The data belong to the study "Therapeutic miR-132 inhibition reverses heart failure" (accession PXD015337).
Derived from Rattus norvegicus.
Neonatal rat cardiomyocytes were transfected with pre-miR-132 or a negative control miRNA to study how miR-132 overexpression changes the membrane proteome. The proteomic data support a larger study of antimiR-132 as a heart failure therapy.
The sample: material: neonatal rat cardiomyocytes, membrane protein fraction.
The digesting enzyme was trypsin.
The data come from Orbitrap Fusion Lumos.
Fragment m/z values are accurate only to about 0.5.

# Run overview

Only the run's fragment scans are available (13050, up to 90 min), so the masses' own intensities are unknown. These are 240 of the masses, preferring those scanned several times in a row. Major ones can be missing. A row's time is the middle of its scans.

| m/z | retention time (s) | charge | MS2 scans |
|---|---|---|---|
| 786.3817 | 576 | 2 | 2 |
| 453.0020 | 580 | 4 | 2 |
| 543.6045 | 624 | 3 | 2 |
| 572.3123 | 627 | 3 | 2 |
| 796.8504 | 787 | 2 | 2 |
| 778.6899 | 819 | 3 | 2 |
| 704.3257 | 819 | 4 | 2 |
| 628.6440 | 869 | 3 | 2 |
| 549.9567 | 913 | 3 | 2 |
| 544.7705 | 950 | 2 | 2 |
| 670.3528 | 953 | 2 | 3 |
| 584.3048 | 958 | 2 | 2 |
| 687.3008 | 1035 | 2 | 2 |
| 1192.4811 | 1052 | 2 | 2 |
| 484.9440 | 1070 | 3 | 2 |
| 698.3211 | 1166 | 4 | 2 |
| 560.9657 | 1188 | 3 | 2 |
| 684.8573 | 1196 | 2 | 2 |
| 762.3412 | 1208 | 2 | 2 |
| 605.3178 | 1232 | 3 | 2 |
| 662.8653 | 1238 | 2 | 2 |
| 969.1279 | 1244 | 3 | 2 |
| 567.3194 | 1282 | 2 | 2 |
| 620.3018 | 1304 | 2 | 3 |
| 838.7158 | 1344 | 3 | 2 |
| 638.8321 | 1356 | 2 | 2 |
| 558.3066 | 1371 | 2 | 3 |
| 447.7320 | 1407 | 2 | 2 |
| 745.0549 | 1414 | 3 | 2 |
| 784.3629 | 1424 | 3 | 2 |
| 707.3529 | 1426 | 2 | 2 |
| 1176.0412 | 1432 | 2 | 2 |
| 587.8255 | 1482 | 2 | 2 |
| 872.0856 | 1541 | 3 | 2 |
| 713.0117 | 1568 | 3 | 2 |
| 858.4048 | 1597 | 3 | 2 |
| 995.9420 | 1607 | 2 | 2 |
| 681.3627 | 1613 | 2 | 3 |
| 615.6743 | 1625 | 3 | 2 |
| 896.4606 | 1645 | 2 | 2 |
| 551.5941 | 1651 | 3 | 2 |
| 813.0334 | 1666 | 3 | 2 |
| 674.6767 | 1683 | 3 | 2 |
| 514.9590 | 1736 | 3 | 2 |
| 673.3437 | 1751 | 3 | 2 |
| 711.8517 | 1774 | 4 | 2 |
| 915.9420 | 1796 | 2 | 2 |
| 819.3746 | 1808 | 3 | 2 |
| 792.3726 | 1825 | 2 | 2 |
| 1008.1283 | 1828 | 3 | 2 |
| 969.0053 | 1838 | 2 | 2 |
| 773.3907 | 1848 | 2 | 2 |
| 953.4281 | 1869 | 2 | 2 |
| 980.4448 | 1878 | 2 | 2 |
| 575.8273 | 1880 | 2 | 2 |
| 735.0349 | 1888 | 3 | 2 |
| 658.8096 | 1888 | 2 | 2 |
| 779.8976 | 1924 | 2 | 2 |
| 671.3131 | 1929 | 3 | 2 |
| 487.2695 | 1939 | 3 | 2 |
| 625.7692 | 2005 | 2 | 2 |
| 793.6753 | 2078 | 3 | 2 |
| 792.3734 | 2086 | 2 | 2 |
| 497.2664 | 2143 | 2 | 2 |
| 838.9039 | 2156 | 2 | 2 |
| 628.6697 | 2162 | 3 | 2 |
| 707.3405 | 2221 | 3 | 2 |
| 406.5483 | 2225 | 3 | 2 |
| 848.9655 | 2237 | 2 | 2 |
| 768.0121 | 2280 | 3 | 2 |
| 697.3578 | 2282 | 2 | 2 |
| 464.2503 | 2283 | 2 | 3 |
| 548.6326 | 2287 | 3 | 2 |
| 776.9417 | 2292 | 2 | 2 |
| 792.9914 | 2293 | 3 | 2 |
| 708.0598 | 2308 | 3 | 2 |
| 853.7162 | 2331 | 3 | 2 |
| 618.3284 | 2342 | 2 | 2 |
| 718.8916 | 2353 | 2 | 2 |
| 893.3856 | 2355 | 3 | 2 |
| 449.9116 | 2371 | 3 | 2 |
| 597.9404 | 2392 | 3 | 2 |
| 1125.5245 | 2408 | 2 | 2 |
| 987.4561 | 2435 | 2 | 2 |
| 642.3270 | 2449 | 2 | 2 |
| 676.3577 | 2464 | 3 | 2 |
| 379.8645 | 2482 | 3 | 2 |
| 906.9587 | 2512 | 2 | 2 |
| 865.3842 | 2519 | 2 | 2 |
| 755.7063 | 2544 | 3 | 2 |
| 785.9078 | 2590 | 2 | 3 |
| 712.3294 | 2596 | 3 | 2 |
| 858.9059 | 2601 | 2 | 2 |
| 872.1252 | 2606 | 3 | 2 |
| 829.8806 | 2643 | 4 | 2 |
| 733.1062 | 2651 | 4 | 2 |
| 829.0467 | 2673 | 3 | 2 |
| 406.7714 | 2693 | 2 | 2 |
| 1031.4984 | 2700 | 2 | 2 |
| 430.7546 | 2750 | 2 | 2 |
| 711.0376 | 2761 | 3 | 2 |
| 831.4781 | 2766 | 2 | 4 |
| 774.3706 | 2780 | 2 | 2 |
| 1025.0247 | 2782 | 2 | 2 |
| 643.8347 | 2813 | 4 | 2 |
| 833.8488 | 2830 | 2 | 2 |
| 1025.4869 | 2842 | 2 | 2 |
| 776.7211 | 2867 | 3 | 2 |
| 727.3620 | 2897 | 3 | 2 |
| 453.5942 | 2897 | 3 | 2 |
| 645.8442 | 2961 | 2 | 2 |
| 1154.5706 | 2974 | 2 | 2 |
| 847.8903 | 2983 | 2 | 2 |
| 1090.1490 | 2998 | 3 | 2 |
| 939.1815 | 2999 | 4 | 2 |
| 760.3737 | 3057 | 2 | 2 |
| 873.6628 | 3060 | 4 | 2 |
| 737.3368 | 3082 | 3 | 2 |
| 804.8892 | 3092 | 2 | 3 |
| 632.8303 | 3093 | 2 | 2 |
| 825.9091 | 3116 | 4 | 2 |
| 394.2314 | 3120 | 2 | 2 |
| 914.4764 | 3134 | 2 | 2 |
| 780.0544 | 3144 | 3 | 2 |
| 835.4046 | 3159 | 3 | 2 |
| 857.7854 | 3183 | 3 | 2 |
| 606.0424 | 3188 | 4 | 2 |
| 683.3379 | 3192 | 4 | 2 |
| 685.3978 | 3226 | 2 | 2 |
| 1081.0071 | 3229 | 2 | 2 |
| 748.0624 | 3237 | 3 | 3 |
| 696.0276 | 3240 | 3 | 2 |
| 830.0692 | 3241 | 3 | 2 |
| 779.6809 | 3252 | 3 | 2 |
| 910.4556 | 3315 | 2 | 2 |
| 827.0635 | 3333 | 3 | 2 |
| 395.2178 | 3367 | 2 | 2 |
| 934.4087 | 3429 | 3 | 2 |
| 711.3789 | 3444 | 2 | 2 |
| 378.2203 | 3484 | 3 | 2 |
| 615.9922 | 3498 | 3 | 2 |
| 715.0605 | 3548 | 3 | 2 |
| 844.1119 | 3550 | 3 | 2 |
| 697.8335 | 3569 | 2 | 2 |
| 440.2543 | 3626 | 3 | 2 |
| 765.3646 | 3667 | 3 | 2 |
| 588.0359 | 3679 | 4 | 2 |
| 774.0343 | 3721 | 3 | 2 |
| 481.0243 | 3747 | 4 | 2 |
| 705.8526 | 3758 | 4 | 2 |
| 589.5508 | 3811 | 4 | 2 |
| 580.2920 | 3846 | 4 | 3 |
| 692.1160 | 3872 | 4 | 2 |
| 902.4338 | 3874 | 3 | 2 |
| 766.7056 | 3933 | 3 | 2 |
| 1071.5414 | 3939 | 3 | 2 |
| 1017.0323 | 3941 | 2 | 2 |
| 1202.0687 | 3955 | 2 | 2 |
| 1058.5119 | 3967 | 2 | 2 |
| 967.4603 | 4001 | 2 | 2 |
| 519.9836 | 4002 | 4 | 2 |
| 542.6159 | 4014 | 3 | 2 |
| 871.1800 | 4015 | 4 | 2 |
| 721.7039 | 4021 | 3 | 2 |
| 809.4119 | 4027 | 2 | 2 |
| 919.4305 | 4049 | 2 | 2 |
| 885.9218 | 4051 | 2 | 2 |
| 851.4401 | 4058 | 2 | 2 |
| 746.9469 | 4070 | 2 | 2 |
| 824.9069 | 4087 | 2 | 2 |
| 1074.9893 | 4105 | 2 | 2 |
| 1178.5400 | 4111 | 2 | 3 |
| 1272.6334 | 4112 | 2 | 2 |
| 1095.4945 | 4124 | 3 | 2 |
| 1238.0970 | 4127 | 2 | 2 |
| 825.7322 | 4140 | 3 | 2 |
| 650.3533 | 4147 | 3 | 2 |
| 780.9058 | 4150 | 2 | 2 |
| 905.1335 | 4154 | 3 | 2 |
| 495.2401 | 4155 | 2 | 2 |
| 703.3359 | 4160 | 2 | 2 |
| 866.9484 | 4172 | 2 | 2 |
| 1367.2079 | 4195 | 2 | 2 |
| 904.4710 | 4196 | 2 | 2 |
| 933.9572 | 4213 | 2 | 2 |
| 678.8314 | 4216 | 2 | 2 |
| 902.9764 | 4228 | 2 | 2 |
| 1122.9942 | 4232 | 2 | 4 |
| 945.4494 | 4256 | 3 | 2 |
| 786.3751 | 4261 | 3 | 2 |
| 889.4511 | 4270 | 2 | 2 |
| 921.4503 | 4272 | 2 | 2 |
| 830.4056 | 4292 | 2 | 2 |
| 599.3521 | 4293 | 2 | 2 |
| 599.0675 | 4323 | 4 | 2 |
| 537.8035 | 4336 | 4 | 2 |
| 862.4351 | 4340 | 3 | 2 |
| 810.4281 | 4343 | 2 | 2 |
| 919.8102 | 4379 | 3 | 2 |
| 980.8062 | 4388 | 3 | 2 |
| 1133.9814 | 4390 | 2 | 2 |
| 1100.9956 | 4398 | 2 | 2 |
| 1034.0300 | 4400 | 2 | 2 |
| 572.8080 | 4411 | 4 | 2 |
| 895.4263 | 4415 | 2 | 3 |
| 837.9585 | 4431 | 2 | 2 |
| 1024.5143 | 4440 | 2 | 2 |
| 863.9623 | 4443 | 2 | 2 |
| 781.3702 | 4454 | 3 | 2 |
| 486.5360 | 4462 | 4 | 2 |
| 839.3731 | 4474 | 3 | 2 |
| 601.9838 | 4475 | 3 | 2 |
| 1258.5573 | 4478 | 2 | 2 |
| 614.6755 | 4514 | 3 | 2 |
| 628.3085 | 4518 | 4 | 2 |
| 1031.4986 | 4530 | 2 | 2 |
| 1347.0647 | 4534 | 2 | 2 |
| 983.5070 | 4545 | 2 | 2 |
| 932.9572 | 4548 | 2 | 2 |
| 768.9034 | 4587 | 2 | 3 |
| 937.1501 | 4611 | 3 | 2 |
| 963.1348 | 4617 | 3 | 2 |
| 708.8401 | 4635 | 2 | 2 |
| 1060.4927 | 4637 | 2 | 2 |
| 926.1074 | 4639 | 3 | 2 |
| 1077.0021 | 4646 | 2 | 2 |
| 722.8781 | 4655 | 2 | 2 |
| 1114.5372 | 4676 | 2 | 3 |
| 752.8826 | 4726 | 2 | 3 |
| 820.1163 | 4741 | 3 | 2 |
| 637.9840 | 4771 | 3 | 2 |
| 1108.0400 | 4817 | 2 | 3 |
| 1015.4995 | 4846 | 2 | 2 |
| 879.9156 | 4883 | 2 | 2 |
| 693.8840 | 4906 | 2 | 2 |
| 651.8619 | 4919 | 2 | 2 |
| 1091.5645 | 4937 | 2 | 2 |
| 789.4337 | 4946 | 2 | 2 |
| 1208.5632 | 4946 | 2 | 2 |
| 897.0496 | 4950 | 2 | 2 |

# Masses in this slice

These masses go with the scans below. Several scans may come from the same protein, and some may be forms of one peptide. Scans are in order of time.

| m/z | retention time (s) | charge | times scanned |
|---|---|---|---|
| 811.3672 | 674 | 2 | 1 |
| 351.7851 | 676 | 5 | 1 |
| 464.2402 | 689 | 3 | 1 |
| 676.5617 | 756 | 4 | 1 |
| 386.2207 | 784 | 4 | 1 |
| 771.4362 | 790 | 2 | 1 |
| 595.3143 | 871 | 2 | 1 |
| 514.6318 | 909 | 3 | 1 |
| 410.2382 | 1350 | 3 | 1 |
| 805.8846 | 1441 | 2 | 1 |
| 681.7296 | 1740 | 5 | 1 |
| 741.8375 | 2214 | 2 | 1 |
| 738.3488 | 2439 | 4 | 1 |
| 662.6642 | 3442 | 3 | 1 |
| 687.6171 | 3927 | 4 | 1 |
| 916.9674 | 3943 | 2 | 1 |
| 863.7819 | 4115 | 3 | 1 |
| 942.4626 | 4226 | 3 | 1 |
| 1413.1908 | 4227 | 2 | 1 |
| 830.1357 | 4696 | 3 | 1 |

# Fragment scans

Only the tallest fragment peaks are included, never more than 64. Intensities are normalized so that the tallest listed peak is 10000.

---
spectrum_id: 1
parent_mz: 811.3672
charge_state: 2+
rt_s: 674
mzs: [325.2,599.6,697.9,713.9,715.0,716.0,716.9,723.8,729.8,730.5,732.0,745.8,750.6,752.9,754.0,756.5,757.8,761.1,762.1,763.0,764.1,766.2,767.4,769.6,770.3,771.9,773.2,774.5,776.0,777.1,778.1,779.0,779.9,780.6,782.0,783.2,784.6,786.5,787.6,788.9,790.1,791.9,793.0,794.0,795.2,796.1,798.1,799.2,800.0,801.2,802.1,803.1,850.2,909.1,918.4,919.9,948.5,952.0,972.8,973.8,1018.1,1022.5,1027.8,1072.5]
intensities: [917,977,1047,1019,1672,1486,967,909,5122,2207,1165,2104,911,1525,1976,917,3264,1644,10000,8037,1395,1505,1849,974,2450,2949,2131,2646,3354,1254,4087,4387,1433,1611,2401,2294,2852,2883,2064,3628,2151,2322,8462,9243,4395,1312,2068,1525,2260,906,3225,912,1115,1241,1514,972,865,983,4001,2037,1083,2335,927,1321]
Candidate: VTAEAQGSQEAC(cam)AGSR (very likely, 90%)
From: Tumor necrosis factor receptor superfamily member 1B (Tnfrsf1b, Q80WY6)
Labelled peaks:
| m/z | ion |
|---|---|
| 1022.5 | y10 |
| 762.1 | y15++ |
| 1072.5 | b11 |
| 802.1 | prec-H2O++ |

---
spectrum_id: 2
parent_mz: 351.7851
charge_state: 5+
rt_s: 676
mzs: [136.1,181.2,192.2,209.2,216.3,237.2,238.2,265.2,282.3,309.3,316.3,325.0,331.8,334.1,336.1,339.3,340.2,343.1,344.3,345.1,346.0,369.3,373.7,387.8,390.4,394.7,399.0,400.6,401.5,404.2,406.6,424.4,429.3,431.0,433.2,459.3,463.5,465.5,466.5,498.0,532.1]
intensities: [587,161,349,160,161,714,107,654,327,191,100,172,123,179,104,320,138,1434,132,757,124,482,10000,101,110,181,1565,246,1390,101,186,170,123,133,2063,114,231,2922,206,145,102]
Candidate: YTPPPHHLGKEEPRP (near certain, 99%)
From: NADH dehydrogenase [ubiquinone] iron-sulfur protein 5 (rCG_31129, A6IS32)
Labelled peaks:
| m/z | ion |
|---|---|
| 369.3 | y3 |
| 433.2 | y11+++ |
| 465.5 | y12+++ |
| 265.2 | b2 |
| 237.2 | a2 |

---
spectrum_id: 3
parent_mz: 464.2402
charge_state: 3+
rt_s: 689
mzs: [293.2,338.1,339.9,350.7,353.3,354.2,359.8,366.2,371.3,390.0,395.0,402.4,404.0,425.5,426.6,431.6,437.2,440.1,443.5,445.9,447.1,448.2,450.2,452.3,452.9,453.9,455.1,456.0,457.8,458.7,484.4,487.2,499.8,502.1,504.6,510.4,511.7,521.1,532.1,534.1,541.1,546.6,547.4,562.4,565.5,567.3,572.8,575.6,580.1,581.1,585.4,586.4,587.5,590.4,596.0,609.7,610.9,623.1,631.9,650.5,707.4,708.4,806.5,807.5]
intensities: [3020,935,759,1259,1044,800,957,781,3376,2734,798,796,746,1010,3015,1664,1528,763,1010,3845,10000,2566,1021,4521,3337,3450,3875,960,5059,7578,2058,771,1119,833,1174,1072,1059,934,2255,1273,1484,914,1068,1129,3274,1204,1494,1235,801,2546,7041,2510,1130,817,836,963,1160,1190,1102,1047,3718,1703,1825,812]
Candidate: NRESYGVTLSHK (near certain, 99%)
From: OCIA domain-containing protein 1 (Ociad1, Q5XIG4)
Labelled peaks:
| m/z | ion |
|---|---|
| 371.3 | y3 |
| 484.4 | y4 |
| 585.4 | y5 |
| 293.2 | y5++ |
| 452.9 | y8++ |
| 426.6 | y11+++ |
| 487.2 | b4 |
| 707.4 | b6 |
| 806.5 | b7 |
| 404.0 | b7++ |
| 623.1 | b11++ |
| 353.3 | y3-H2O |
| 395.0 | b7-H2O++ |
| 458.7 | prec-H2O+++ |
| 586.4 | y5 isotope |
| 708.4 | b6 isotope |
| 807.5 | b7 isotope |

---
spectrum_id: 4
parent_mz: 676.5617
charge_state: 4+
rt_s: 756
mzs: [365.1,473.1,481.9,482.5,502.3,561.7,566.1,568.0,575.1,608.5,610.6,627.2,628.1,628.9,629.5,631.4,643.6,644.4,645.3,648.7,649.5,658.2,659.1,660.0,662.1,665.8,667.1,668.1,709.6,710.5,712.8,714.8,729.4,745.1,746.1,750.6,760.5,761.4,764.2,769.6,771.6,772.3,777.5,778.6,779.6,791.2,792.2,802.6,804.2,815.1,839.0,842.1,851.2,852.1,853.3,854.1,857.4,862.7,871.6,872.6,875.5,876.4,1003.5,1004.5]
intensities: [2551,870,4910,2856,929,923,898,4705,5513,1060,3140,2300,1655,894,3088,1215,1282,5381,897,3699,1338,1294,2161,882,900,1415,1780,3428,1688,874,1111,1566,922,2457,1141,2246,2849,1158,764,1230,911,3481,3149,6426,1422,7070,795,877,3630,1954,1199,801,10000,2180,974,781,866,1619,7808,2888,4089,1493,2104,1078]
Candidate: ERSEEEDKPDAGPDADGKESTAIEK (near certain, 99%)
From: A-kinase anchor protein 12 (Akap12, Q5QD51)
Labelled peaks:
| m/z | ion |
|---|---|
| 777.5 | y7 |
| 481.9 | y9++ |
| 575.1 | y11++ |
| 709.6 | y14++ |
| 745.1 | y15++ |
| 802.6 | y16++ |
| 851.2 | y17++ |
| 568.0 | y17+++ |
| 610.6 | y18+++ |
| 502.3 | b4 |
| 631.4 | b5 |
| 760.5 | b6 |
| 875.5 | b7 |
| 1003.5 | b8 |
| 608.5 | b10++ |
| 778.6 | b14++ |
| 871.6 | b16++ |
| 857.4 | b7-H2O |
| 648.7 | y6 or y19+++ |
| 761.4 | b6 isotope |
| 876.4 | b7 isotope |
| 1004.5 | b8 isotope |

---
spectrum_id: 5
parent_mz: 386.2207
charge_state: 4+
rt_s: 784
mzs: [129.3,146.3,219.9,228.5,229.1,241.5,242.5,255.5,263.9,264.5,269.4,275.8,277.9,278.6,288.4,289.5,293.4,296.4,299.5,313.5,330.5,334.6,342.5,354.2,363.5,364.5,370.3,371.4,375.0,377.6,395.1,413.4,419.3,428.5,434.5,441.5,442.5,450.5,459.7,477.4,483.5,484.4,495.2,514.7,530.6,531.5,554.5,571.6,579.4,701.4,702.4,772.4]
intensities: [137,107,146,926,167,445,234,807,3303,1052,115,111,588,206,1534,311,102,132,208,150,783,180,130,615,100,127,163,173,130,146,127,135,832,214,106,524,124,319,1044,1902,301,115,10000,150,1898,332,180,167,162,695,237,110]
Candidate: LKQLAAEQEKDIR (near certain, 99%)
From: Electron transfer flavoprotein-ubiquinone oxidoreductase, mitochondrial (Etfdh, Q6UPE1)
Labelled peaks:
| m/z | ion |
|---|---|
| 288.4 | y2 |
| 263.9 | y6+++ |
| 459.7 | y7++ |
| 495.2 | y8++ |
| 530.6 | y9++ |
| 354.2 | y9+++ |
| 477.4 | y12+++ |
| 483.5 | b4 |
| 277.9 | b5++ |
| 419.3 | b11+++ |
| 450.5 | y7-H2O++ |
| 484.4 | b4 isotope |

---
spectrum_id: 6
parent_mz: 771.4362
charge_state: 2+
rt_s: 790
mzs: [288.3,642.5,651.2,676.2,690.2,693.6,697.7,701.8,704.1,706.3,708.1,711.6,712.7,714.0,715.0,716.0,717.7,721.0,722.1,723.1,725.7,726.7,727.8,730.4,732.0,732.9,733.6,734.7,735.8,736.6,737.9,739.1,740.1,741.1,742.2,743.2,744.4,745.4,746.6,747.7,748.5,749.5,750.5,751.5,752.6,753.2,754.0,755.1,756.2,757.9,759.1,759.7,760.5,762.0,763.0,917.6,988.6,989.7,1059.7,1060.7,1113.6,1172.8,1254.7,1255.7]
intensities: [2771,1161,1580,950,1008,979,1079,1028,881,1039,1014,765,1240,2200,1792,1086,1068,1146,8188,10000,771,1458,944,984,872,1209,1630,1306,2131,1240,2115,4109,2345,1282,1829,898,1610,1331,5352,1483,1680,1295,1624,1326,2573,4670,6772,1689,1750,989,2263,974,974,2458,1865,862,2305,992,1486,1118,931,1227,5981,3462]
Candidate: LKQLAAEQEKDIR (near certain, 99%)
From: Electron transfer flavoprotein-ubiquinone oxidoreductase, mitochondrial (Etfdh, Q6UPE1)
Labelled peaks:
| m/z | ion |
|---|---|
| 288.3 | y2 |
| 917.6 | y7 |
| 988.6 | y8 |
| 1059.7 | y9 |
| 1172.8 | y10 |
| 651.2 | y11++ |
| 1254.7 | b11 |
| 989.7 | y8 isotope |
| 1060.7 | y9 isotope |
| 1255.7 | b11 isotope |

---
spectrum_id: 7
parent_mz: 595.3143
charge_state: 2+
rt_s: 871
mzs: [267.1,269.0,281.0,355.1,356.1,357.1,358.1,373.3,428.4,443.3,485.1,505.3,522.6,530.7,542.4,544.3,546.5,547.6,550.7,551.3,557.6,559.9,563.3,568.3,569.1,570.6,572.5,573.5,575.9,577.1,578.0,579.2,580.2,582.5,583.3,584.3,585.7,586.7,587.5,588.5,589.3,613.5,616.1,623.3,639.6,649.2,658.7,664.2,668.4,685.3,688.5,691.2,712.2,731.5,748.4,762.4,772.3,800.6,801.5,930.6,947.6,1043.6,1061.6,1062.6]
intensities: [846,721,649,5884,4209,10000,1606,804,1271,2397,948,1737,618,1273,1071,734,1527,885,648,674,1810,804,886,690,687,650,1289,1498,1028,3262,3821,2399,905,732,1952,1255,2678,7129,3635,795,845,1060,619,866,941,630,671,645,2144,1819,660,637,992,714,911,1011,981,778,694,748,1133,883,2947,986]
Candidate: KNFDQEPLAK (near certain, 99%)
From: Netrin receptor UNC5B (Unc5b, O08722)
Labelled peaks:
| m/z | ion |
|---|---|
| 428.4 | y4 |
| 685.3 | y6 |
| 800.6 | y7 |
| 947.6 | y8 |
| 1061.6 | y9 |
| 505.3 | b4 |
| 762.4 | b6 |
| 1043.6 | b9 |
| 668.4 | y6-NH3 |
| 930.6 | y8-NH3 |
| 373.3 | b3-NH3 |
| 586.7 | prec-H2O++ |
| 1062.6 | y9 isotope |

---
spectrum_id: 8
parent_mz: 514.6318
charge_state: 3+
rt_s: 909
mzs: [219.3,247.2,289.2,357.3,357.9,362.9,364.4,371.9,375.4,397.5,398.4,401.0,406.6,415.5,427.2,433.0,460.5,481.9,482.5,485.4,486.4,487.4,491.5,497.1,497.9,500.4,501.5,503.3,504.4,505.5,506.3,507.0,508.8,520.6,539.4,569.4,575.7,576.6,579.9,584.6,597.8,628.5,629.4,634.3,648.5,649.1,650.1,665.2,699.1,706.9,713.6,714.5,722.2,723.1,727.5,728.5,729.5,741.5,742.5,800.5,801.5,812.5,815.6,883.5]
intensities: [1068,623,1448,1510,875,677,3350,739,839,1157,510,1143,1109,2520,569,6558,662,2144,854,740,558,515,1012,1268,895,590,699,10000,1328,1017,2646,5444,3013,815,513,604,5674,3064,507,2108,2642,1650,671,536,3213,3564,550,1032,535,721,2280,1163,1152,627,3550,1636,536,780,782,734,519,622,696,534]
Candidate: VFKQPSKPEIVNR (near certain, 99%)
From: CD166 antigen (Alcam, O35112)
Labelled peaks:
| m/z | ion |
|---|---|
| 289.2 | y2 |
| 501.5 | y4 |
| 727.5 | y6 |
| 364.4 | y6++ |
| 520.6 | y9++ |
| 584.6 | y10++ |
| 648.5 | y11++ |
| 433.0 | y11+++ |
| 722.2 | y12++ |
| 481.9 | y12+++ |
| 247.2 | b2 |
| 375.4 | b3 |
| 503.3 | b4 |
| 815.6 | b7 |
| 357.3 | b3-H2O |
| 485.4 | b4-H2O |
| 219.3 | a2 |
| 508.8 | prec-H2O+++ |
| 504.4 | b4 isotope |
| 728.5 | y6 isotope |

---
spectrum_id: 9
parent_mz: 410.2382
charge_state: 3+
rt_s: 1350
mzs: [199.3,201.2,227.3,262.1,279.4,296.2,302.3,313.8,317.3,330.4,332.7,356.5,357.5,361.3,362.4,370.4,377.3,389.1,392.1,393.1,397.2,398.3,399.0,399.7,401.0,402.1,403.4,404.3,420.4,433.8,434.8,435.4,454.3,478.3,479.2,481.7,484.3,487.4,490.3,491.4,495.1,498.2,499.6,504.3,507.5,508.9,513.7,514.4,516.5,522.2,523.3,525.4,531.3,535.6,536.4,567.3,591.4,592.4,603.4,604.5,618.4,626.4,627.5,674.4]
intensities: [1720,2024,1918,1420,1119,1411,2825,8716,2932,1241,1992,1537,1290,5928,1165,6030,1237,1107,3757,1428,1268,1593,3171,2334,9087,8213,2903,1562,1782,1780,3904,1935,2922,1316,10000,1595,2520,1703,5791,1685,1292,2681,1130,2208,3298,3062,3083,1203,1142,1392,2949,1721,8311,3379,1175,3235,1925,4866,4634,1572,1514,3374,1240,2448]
Candidate: IREVQIEVSR (near certain, 99%)
From: Netrin receptor UNC5B (Unc5b, O08722)
Labelled peaks:
| m/z | ion |
|---|---|
| 262.1 | y2 |
| 361.3 | y3 |
| 490.3 | y4 |
| 603.4 | y5 |
| 302.3 | y5++ |
| 626.4 | b5 |
| 313.8 | b5++ |
| 370.4 | b6++ |
| 434.8 | b7++ |
| 484.3 | b8++ |
| 362.4 | y3 isotope |
| 491.4 | y4 isotope |
| 604.5 | y5 isotope |
| 627.5 | b5 isotope |

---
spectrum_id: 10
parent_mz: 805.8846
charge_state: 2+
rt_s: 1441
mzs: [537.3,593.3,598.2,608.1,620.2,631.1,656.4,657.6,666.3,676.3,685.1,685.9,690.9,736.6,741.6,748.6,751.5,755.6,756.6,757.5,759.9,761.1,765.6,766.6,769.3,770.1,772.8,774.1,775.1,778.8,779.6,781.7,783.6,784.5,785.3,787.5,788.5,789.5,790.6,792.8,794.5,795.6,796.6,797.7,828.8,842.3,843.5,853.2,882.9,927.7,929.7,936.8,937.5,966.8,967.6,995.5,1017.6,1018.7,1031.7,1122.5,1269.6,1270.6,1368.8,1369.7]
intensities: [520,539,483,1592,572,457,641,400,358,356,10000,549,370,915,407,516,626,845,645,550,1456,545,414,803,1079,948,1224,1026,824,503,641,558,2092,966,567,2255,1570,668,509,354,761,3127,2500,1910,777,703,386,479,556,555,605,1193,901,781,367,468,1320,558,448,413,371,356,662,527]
Candidate: KNVNC(cam)SIEESFQR (near certain, 99%)
From: Hydroxymethylglutaryl-CoA lyase, mitochondrial (Hmgcl, P97519)
Labelled peaks:
| m/z | ion |
|---|---|
| 537.3 | y4 |
| 666.3 | y5 |
| 795.6 | y6 |
| 995.5 | y8 |
| 1269.6 | y10 |
| 685.1 | y11++ |
| 598.2 | b5-H2O |
| 1270.6 | y10 isotope |

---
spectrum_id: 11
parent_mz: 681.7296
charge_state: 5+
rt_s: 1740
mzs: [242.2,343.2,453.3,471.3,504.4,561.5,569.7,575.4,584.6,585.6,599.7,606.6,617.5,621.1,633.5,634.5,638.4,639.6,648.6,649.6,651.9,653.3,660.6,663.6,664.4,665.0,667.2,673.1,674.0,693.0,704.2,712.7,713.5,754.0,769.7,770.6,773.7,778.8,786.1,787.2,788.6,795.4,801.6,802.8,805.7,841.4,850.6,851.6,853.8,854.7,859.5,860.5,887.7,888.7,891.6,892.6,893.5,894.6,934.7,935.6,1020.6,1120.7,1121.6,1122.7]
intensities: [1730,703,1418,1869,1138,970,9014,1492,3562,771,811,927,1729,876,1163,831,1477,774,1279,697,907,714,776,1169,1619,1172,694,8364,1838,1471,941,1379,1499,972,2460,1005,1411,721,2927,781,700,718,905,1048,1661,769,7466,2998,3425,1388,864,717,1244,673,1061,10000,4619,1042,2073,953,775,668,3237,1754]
Candidate: GQEHADTGDRAESSEEPALEKPPLDKAELER (very likely, 90%)
From: Torsin-1A-interacting protein 2 (Tor1aip2, Q6P752)
Labelled peaks:
| m/z | ion |
|---|---|
| 617.5 | y5 |
| 584.6 | y10++ |
| 648.6 | y11++ |
| 853.8 | y15++ |
| 638.4 | b6 |
| 786.1 | b15++ |
| 850.6 | b16++ |
| 934.7 | b18++ |
| 887.7 | b25+++ |
| 1120.7 | b11-H2O |
| 841.4 | b16-H2O++ |
| 569.7 | y15+++ or b11++ |
| 639.6 | b6 isotope |

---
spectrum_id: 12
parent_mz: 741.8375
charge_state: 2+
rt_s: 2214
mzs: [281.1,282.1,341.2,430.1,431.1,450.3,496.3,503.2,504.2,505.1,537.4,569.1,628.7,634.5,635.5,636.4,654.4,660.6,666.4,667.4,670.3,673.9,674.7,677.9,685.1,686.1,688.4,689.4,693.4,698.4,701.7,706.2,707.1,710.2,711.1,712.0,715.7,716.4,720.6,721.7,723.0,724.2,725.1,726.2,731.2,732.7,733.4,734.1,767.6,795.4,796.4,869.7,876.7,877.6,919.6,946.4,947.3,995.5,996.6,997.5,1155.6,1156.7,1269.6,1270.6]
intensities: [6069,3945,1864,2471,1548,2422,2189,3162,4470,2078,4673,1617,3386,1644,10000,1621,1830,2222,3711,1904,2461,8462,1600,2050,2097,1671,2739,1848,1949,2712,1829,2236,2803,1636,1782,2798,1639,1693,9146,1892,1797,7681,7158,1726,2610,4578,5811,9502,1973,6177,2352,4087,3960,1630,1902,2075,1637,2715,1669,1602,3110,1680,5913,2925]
Against scan 10, this peptide measures about 128.09 Da lighter. Recurring here: scan 10's y4, y5, y6, y8, y10 and y11++.
Candidate: NVNC(cam)SIEESFQR (near certain, 99%)
From: Hydroxymethylglutaryl-CoA lyase, mitochondrial (Hmgcl, P97519)
Labelled peaks:
| m/z | ion |
|---|---|
| 450.3 | y3 |
| 537.4 | y4 |
| 666.4 | y5 |
| 795.4 | y6 |
| 995.5 | y8 |
| 1155.6 | y9 |
| 1269.6 | y10 |
| 635.5 | y10++ |
| 685.1 | y11++ |
| 688.4 | b6 |
| 946.4 | b8 |
| 670.3 | b6-H2O |
| 732.7 | prec-H2O++ |
| 667.4 | y5 isotope |
| 796.4 | y6 isotope |
| 996.6 | y8 isotope |
| 1156.7 | y9 isotope |
| 1270.6 | y10 isotope |

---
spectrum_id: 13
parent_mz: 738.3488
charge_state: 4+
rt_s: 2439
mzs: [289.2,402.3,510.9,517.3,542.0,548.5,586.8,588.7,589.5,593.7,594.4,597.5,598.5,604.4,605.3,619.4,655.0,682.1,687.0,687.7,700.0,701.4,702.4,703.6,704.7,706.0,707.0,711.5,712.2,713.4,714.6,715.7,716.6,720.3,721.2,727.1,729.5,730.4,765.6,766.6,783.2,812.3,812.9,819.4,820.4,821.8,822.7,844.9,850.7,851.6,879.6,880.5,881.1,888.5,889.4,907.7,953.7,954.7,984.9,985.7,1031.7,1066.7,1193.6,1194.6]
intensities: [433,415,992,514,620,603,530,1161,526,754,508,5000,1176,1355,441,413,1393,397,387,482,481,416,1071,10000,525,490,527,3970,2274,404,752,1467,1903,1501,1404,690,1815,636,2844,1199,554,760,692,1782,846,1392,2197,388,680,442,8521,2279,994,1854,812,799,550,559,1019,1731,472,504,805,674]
Candidate: HHPYSEHVGGDTLVLDPNYSQSDLGGR (near certain, 99%)
From: Torsin-1A-interacting protein 2 (Tor1aip2, Q6P752)
Labelled peaks:
| m/z | ion |
|---|---|
| 289.2 | y3 |
| 402.3 | y4 |
| 604.4 | y6 |
| 819.4 | y8 |
| 1193.6 | y11 |
| 597.5 | y11++ |
| 655.0 | y12++ |
| 711.5 | y13++ |
| 888.5 | b7 |
| 715.7 | b13++ |
| 765.6 | b14++ |
| 510.9 | b14+++ |
| 821.8 | b15++ |
| 879.6 | b16++ |
| 984.9 | b18++ |
| 1066.7 | b19++ |
| 702.4 | y13-H2O++ |
| 605.3 | y6 isotope |
| 820.4 | y8 isotope |
| 889.4 | b7 isotope |
| 1194.6 | y11 isotope |

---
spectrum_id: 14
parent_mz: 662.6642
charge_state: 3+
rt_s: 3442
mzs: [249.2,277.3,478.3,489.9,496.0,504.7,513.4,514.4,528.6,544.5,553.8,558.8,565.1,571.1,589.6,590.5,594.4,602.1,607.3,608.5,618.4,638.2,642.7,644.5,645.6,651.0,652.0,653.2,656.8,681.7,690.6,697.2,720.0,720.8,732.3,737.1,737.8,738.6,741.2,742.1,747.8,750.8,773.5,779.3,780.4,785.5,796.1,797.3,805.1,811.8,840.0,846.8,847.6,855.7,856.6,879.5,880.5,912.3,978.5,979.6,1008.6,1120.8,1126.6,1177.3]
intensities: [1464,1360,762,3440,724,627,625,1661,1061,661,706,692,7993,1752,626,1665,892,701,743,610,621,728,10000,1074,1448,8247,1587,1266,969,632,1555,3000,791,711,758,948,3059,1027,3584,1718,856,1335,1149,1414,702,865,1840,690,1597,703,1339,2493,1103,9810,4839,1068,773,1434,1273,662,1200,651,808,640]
Candidate: YLTQTSGKEPTWNFWK (near certain, 99%)
From: Glutathione peroxidase (Gpx7, A0A8I6ARN0)
Labelled peaks:
| m/z | ion |
|---|---|
| 594.4 | y4 |
| 978.5 | y7 |
| 489.9 | y7++ |
| 618.4 | y9++ |
| 690.6 | y11++ |
| 741.2 | y12++ |
| 805.1 | y13++ |
| 855.7 | y14++ |
| 912.3 | y15++ |
| 277.3 | b2 |
| 607.3 | b5 |
| 879.5 | b8 |
| 1008.6 | b9 |
| 504.7 | b9++ |
| 697.2 | b12++ |
| 796.1 | y13-H2O++ |
| 249.2 | a2 |
| 478.3 | a4 |
| 656.8 | prec-H2O+++ |
| 880.5 | b8 isotope |
| 979.6 | y7 isotope |

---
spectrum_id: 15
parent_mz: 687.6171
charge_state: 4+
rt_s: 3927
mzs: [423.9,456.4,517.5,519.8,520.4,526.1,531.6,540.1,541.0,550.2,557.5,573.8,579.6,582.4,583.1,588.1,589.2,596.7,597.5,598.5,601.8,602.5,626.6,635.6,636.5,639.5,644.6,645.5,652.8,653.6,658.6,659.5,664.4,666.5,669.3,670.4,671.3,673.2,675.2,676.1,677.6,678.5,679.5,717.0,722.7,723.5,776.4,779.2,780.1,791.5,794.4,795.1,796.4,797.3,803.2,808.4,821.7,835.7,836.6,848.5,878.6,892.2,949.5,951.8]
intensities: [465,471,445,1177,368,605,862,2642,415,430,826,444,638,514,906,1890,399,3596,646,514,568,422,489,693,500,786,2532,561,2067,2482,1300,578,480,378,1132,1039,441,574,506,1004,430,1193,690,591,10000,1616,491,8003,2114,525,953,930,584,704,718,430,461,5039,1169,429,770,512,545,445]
Candidate: LYSTWIGGSILASLDTFKKM(ox)WVSK (very likely, 90%)
From: Alpha-centractin (Actr1a, P85515)
Labelled peaks:
| m/z | ion |
|---|---|
| 794.4 | y6 |
| 779.2 | y13++ |
| 835.7 | y14++ |
| 878.6 | b8 |
| 596.7 | b11++ |

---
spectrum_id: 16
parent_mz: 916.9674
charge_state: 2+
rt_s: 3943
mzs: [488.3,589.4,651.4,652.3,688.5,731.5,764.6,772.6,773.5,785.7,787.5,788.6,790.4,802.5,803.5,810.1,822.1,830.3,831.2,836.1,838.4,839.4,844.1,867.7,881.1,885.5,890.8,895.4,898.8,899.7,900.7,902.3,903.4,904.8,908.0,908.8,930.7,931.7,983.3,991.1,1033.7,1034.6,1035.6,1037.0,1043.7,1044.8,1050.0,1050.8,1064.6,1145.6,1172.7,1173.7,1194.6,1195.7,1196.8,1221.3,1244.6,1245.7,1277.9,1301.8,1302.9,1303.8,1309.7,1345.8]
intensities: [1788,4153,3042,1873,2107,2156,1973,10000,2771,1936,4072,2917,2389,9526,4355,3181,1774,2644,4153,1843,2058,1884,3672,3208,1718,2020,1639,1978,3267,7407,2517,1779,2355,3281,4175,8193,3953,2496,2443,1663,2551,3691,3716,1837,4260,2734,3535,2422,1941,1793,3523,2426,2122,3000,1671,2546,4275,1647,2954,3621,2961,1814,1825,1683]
Candidate: SSDLEEELKNVTNNLK (near certain, 99%)
From: Tropomyosin alpha-4 chain (Tpm4, P09495)
Labelled peaks:
| m/z | ion |
|---|---|
| 488.3 | y4 |
| 589.4 | y5 |
| 688.5 | y6 |
| 802.5 | y7 |
| 930.7 | y8 |
| 1043.7 | y9 |
| 1172.7 | y10 |
| 1301.8 | y11 |
| 651.4 | y11++ |
| 772.6 | y13++ |
| 830.3 | y14++ |
| 790.4 | b7 |
| 903.4 | b8 |
| 1145.6 | b10 |
| 1244.6 | b11 |
| 1345.8 | b12 |
| 787.5 | b14++ |
| 844.1 | b15++ |
| 885.5 | b8-H2O |
| 908.0 | prec-H2O++ |
| 803.5 | y7 isotope |
| 931.7 | y8 isotope |
| 1044.8 | y9 isotope |
| 1173.7 | y10 isotope |
| 1245.7 | b11 isotope |
| 1302.9 | y11 isotope |

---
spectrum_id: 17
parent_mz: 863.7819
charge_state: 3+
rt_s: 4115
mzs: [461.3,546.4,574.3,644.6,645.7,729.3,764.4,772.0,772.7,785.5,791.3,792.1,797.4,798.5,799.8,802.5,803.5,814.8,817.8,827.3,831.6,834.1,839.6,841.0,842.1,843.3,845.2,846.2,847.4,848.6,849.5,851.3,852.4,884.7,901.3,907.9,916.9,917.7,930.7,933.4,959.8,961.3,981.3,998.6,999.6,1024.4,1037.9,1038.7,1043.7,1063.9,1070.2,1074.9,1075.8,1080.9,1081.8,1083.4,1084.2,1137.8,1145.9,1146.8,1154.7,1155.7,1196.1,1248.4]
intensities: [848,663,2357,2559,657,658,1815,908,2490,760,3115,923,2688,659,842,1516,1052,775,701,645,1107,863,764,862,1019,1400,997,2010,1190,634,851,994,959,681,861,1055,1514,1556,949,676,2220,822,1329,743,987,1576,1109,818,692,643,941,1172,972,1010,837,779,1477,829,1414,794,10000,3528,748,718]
Against scan 16, the neutral mass is about 756.40 Da heavier. Recurring here: scan 16's y7, y8, y9 and y13++.
Candidate: AEVSELKSSDLEEELKNVTNNLK (very likely, 90%)
From: Tropomyosin alpha-4 chain (Tpm4, P09495)
Labelled peaks:
| m/z | ion |
|---|---|
| 802.5 | y7 |
| 930.7 | y8 |
| 1043.7 | y9 |
| 772.7 | y13++ |
| 916.9 | y16++ |
| 981.3 | y17++ |
| 1037.9 | y18++ |
| 1145.9 | y20++ |
| 797.4 | y21+++ |
| 785.5 | y7-NH3 |
| 1154.7 | y10-H2O |
| 791.3 | y21-H2O+++ |
| 827.3 | b8-NH3 |
| 1155.7 | y10-H2O isotope |

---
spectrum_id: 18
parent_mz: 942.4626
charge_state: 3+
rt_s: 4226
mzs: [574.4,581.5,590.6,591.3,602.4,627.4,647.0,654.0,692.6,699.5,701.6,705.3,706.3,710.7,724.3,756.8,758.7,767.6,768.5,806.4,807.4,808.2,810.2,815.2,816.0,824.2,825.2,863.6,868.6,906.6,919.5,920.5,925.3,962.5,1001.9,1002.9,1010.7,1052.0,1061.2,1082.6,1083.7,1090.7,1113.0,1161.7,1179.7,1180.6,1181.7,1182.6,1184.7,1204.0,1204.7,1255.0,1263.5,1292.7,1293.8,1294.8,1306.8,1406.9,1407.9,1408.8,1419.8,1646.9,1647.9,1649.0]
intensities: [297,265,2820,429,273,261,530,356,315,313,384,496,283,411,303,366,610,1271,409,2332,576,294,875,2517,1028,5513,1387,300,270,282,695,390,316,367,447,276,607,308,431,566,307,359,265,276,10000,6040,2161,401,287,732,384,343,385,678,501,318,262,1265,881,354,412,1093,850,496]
Candidate: AKC(cam)ELSSSVQTDINLPYLTMDASGPK (near certain, 99%)
From: Stress-70 protein, mitochondrial (Hspa9, P48721)
Labelled peaks:
| m/z | ion |
|---|---|
| 574.4 | y6 |
| 705.3 | y7 |
| 806.4 | y8 |
| 919.5 | y9 |
| 1082.6 | y10 |
| 1179.7 | y11 |
| 590.6 | y11++ |
| 1292.7 | y12 |
| 647.0 | y12++ |
| 1406.9 | y13 |
| 868.6 | y16++ |
| 602.4 | b5 |
| 962.5 | b9 |
| 1090.7 | b10 |
| 1306.8 | b12 |
| 654.0 | b12++ |
| 1419.8 | b13 |
| 767.6 | b14++ |
| 1646.9 | b15 |
| 824.2 | b15++ |
| 1010.7 | b18++ |
| 1061.2 | b19++ |
| 1161.7 | y11-H2O |
| 815.2 | b15-H2O++ |
| 706.3 | y7 isotope |
| 807.4 | y8 isotope |
| 920.5 | y9 isotope |
| 1083.7 | y10 isotope |
| 1180.6 | y11 isotope |
| 1293.8 | y12 isotope |
| 1407.9 | y13 isotope |
| 1647.9 | b15 isotope |

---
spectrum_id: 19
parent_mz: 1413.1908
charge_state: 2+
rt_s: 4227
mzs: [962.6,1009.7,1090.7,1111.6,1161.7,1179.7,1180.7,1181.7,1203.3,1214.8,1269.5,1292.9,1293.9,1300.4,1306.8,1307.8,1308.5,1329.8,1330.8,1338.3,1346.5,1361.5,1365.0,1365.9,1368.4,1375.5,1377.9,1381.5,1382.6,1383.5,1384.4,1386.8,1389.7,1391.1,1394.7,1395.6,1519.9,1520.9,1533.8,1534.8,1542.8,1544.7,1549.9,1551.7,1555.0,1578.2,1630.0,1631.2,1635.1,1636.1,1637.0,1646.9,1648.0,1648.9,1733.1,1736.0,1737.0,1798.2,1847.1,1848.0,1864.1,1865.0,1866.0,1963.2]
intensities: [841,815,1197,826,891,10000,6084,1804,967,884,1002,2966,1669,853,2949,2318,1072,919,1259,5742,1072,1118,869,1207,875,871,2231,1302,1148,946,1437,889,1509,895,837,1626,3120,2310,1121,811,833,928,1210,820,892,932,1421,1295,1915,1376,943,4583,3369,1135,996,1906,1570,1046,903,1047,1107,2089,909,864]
The same neutral mass as scan 18, in a different charge state and at about the same time. The peaks in common include that scan's b9, b10, b12, b15, y11 and y12.
Candidate: AKC(cam)ELSSSVQTDINLPYLTMDASGPK (very likely, 90%)
From: Stress-70 protein, mitochondrial (Hspa9, P48721)
Labelled peaks:
| m/z | ion |
|---|---|
| 1179.7 | y11 |
| 1292.9 | y12 |
| 1519.9 | y14 |
| 1635.1 | y15 |
| 1736.0 | y16 |
| 1864.1 | y17 |
| 1963.2 | y18 |
| 1377.9 | y25++ |
| 962.6 | b9 |
| 1090.7 | b10 |
| 1306.8 | b12 |
| 1533.8 | b14 |
| 1646.9 | b15 |
| 1161.7 | y11-H2O |
| 1847.1 | y17-NH3 |
| 1630.0 | b15-NH3 |
| 1180.7 | y11 isotope |
| 1293.9 | y12 isotope |
| 1307.8 | b12 isotope |
| 1520.9 | y14 isotope |
| 1534.8 | b14 isotope |
| 1636.1 | y15 isotope |
| 1648.0 | b15 isotope |
| 1737.0 | y16 isotope |
| 1848.0 | y17-NH3 isotope |

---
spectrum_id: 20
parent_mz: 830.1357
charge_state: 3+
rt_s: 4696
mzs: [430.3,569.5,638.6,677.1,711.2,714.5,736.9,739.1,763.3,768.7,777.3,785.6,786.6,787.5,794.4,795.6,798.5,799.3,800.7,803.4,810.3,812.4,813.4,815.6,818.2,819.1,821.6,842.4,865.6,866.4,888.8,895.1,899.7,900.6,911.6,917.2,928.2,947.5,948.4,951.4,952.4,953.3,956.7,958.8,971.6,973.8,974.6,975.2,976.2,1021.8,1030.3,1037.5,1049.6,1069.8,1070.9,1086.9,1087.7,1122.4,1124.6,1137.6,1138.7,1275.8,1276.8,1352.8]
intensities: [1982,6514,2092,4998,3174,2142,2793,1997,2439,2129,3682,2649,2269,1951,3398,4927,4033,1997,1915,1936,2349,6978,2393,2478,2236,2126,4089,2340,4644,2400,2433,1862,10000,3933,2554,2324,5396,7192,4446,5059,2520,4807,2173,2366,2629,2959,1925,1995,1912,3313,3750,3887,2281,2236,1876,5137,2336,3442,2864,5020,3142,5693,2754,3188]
Candidate: LTQAAVETHLQNLGLGGELILAAR (near certain, 99%)
From: Atypical kinase COQ8A, mitochondrial (Coq8a, Q5BJQ0)
Labelled peaks:
| m/z | ion |
|---|---|
| 430.3 | y4 |
| 785.6 | y7 |
| 842.4 | y8 |
| 899.7 | y9 |
| 1069.8 | y11 |
| 888.8 | y17++ |
| 953.3 | y18++ |
| 1137.6 | y22++ |
| 951.4 | b9 |
| 739.1 | b14++ |
| 795.6 | b15++ |
| 917.2 | b18++ |
| 973.8 | b19++ |
| 1030.3 | b20++ |
| 1086.9 | b21++ |
| 1122.4 | b22++ |
| 900.6 | y9 isotope |
| 952.4 | b9 isotope |
| 1070.9 | y11 isotope |

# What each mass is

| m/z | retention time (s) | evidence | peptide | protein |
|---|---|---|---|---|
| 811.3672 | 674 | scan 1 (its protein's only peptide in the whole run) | VTAEAQGSQEAC(cam)AGSR | Tnfrsf1b (rests on one peptide) |
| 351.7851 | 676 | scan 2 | YTPPPHHLGKEEPRP | NADH dehydrogenase [ubiquinone] iron-sulfur protein 5 (A6IS32) |
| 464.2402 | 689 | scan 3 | NRESYGVTLSHK | Ociad1 |
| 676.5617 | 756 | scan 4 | ERSEEEDKPDAGPDADGKESTAIEK | Akap12 |
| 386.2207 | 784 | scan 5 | LKQLAAEQEKDIR | Etfdh |
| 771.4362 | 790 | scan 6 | LKQLAAEQEKDIR | Etfdh |
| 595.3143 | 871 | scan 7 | KNFDQEPLAK | Unc5b |
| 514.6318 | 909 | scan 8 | VFKQPSKPEIVNR | Alcam |
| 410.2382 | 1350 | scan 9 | IREVQIEVSR | Unc5b |
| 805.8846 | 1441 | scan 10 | KNVNC(cam)SIEESFQR | Hmgcl |
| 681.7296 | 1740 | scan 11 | GQEHADTGDRAESSEEPALEKPPLDKAELER | Tor1aip2 |
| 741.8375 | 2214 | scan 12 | NVNC(cam)SIEESFQR | Hmgcl |
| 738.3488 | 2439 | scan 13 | HHPYSEHVGGDTLVLDPNYSQSDLGGR | Tor1aip2 |
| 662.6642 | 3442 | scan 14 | YLTQTSGKEPTWNFWK | Gpx7 |
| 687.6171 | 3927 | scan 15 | LYSTWIGGSILASLDTFKKM(ox)WVSK | Actr1a |
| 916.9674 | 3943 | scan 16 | SSDLEEELKNVTNNLK | Tpm4 |
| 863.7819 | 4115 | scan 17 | AEVSELKSSDLEEELKNVTNNLK | Tpm4 |
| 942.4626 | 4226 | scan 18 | AKC(cam)ELSSSVQTDINLPYLTMDASGPK | Hspa9 |
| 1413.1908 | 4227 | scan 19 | AKC(cam)ELSSSVQTDINLPYLTMDASGPK | Hspa9 |
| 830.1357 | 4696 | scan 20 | LTQAAVETHLQNLGLGGELILAAR | Coq8a |

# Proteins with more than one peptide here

- Scans 7 and 9: 2 peptides of Netrin receptor UNC5B (Unc5b, O08722). These scans cover residues 105-114 and 153-162 of its 945 residues.
- Scans 10 and 12: 2 peptides of Hydroxymethylglutaryl-CoA lyase, mitochondrial (Hmgcl, P97519). These scans cover residues 137-149 of its 325 residues.
- Scans 11 and 13: 2 peptides of Torsin-1A-interacting protein 2 (Tor1aip2, Q6P752). These scans cover residues 71-101 and 112-138 of its 578 residues.
- Scans 16 and 17: 2 peptides of Tropomyosin alpha-4 chain (Tpm4, P09495). These scans cover residues 147-169 of its 248 residues.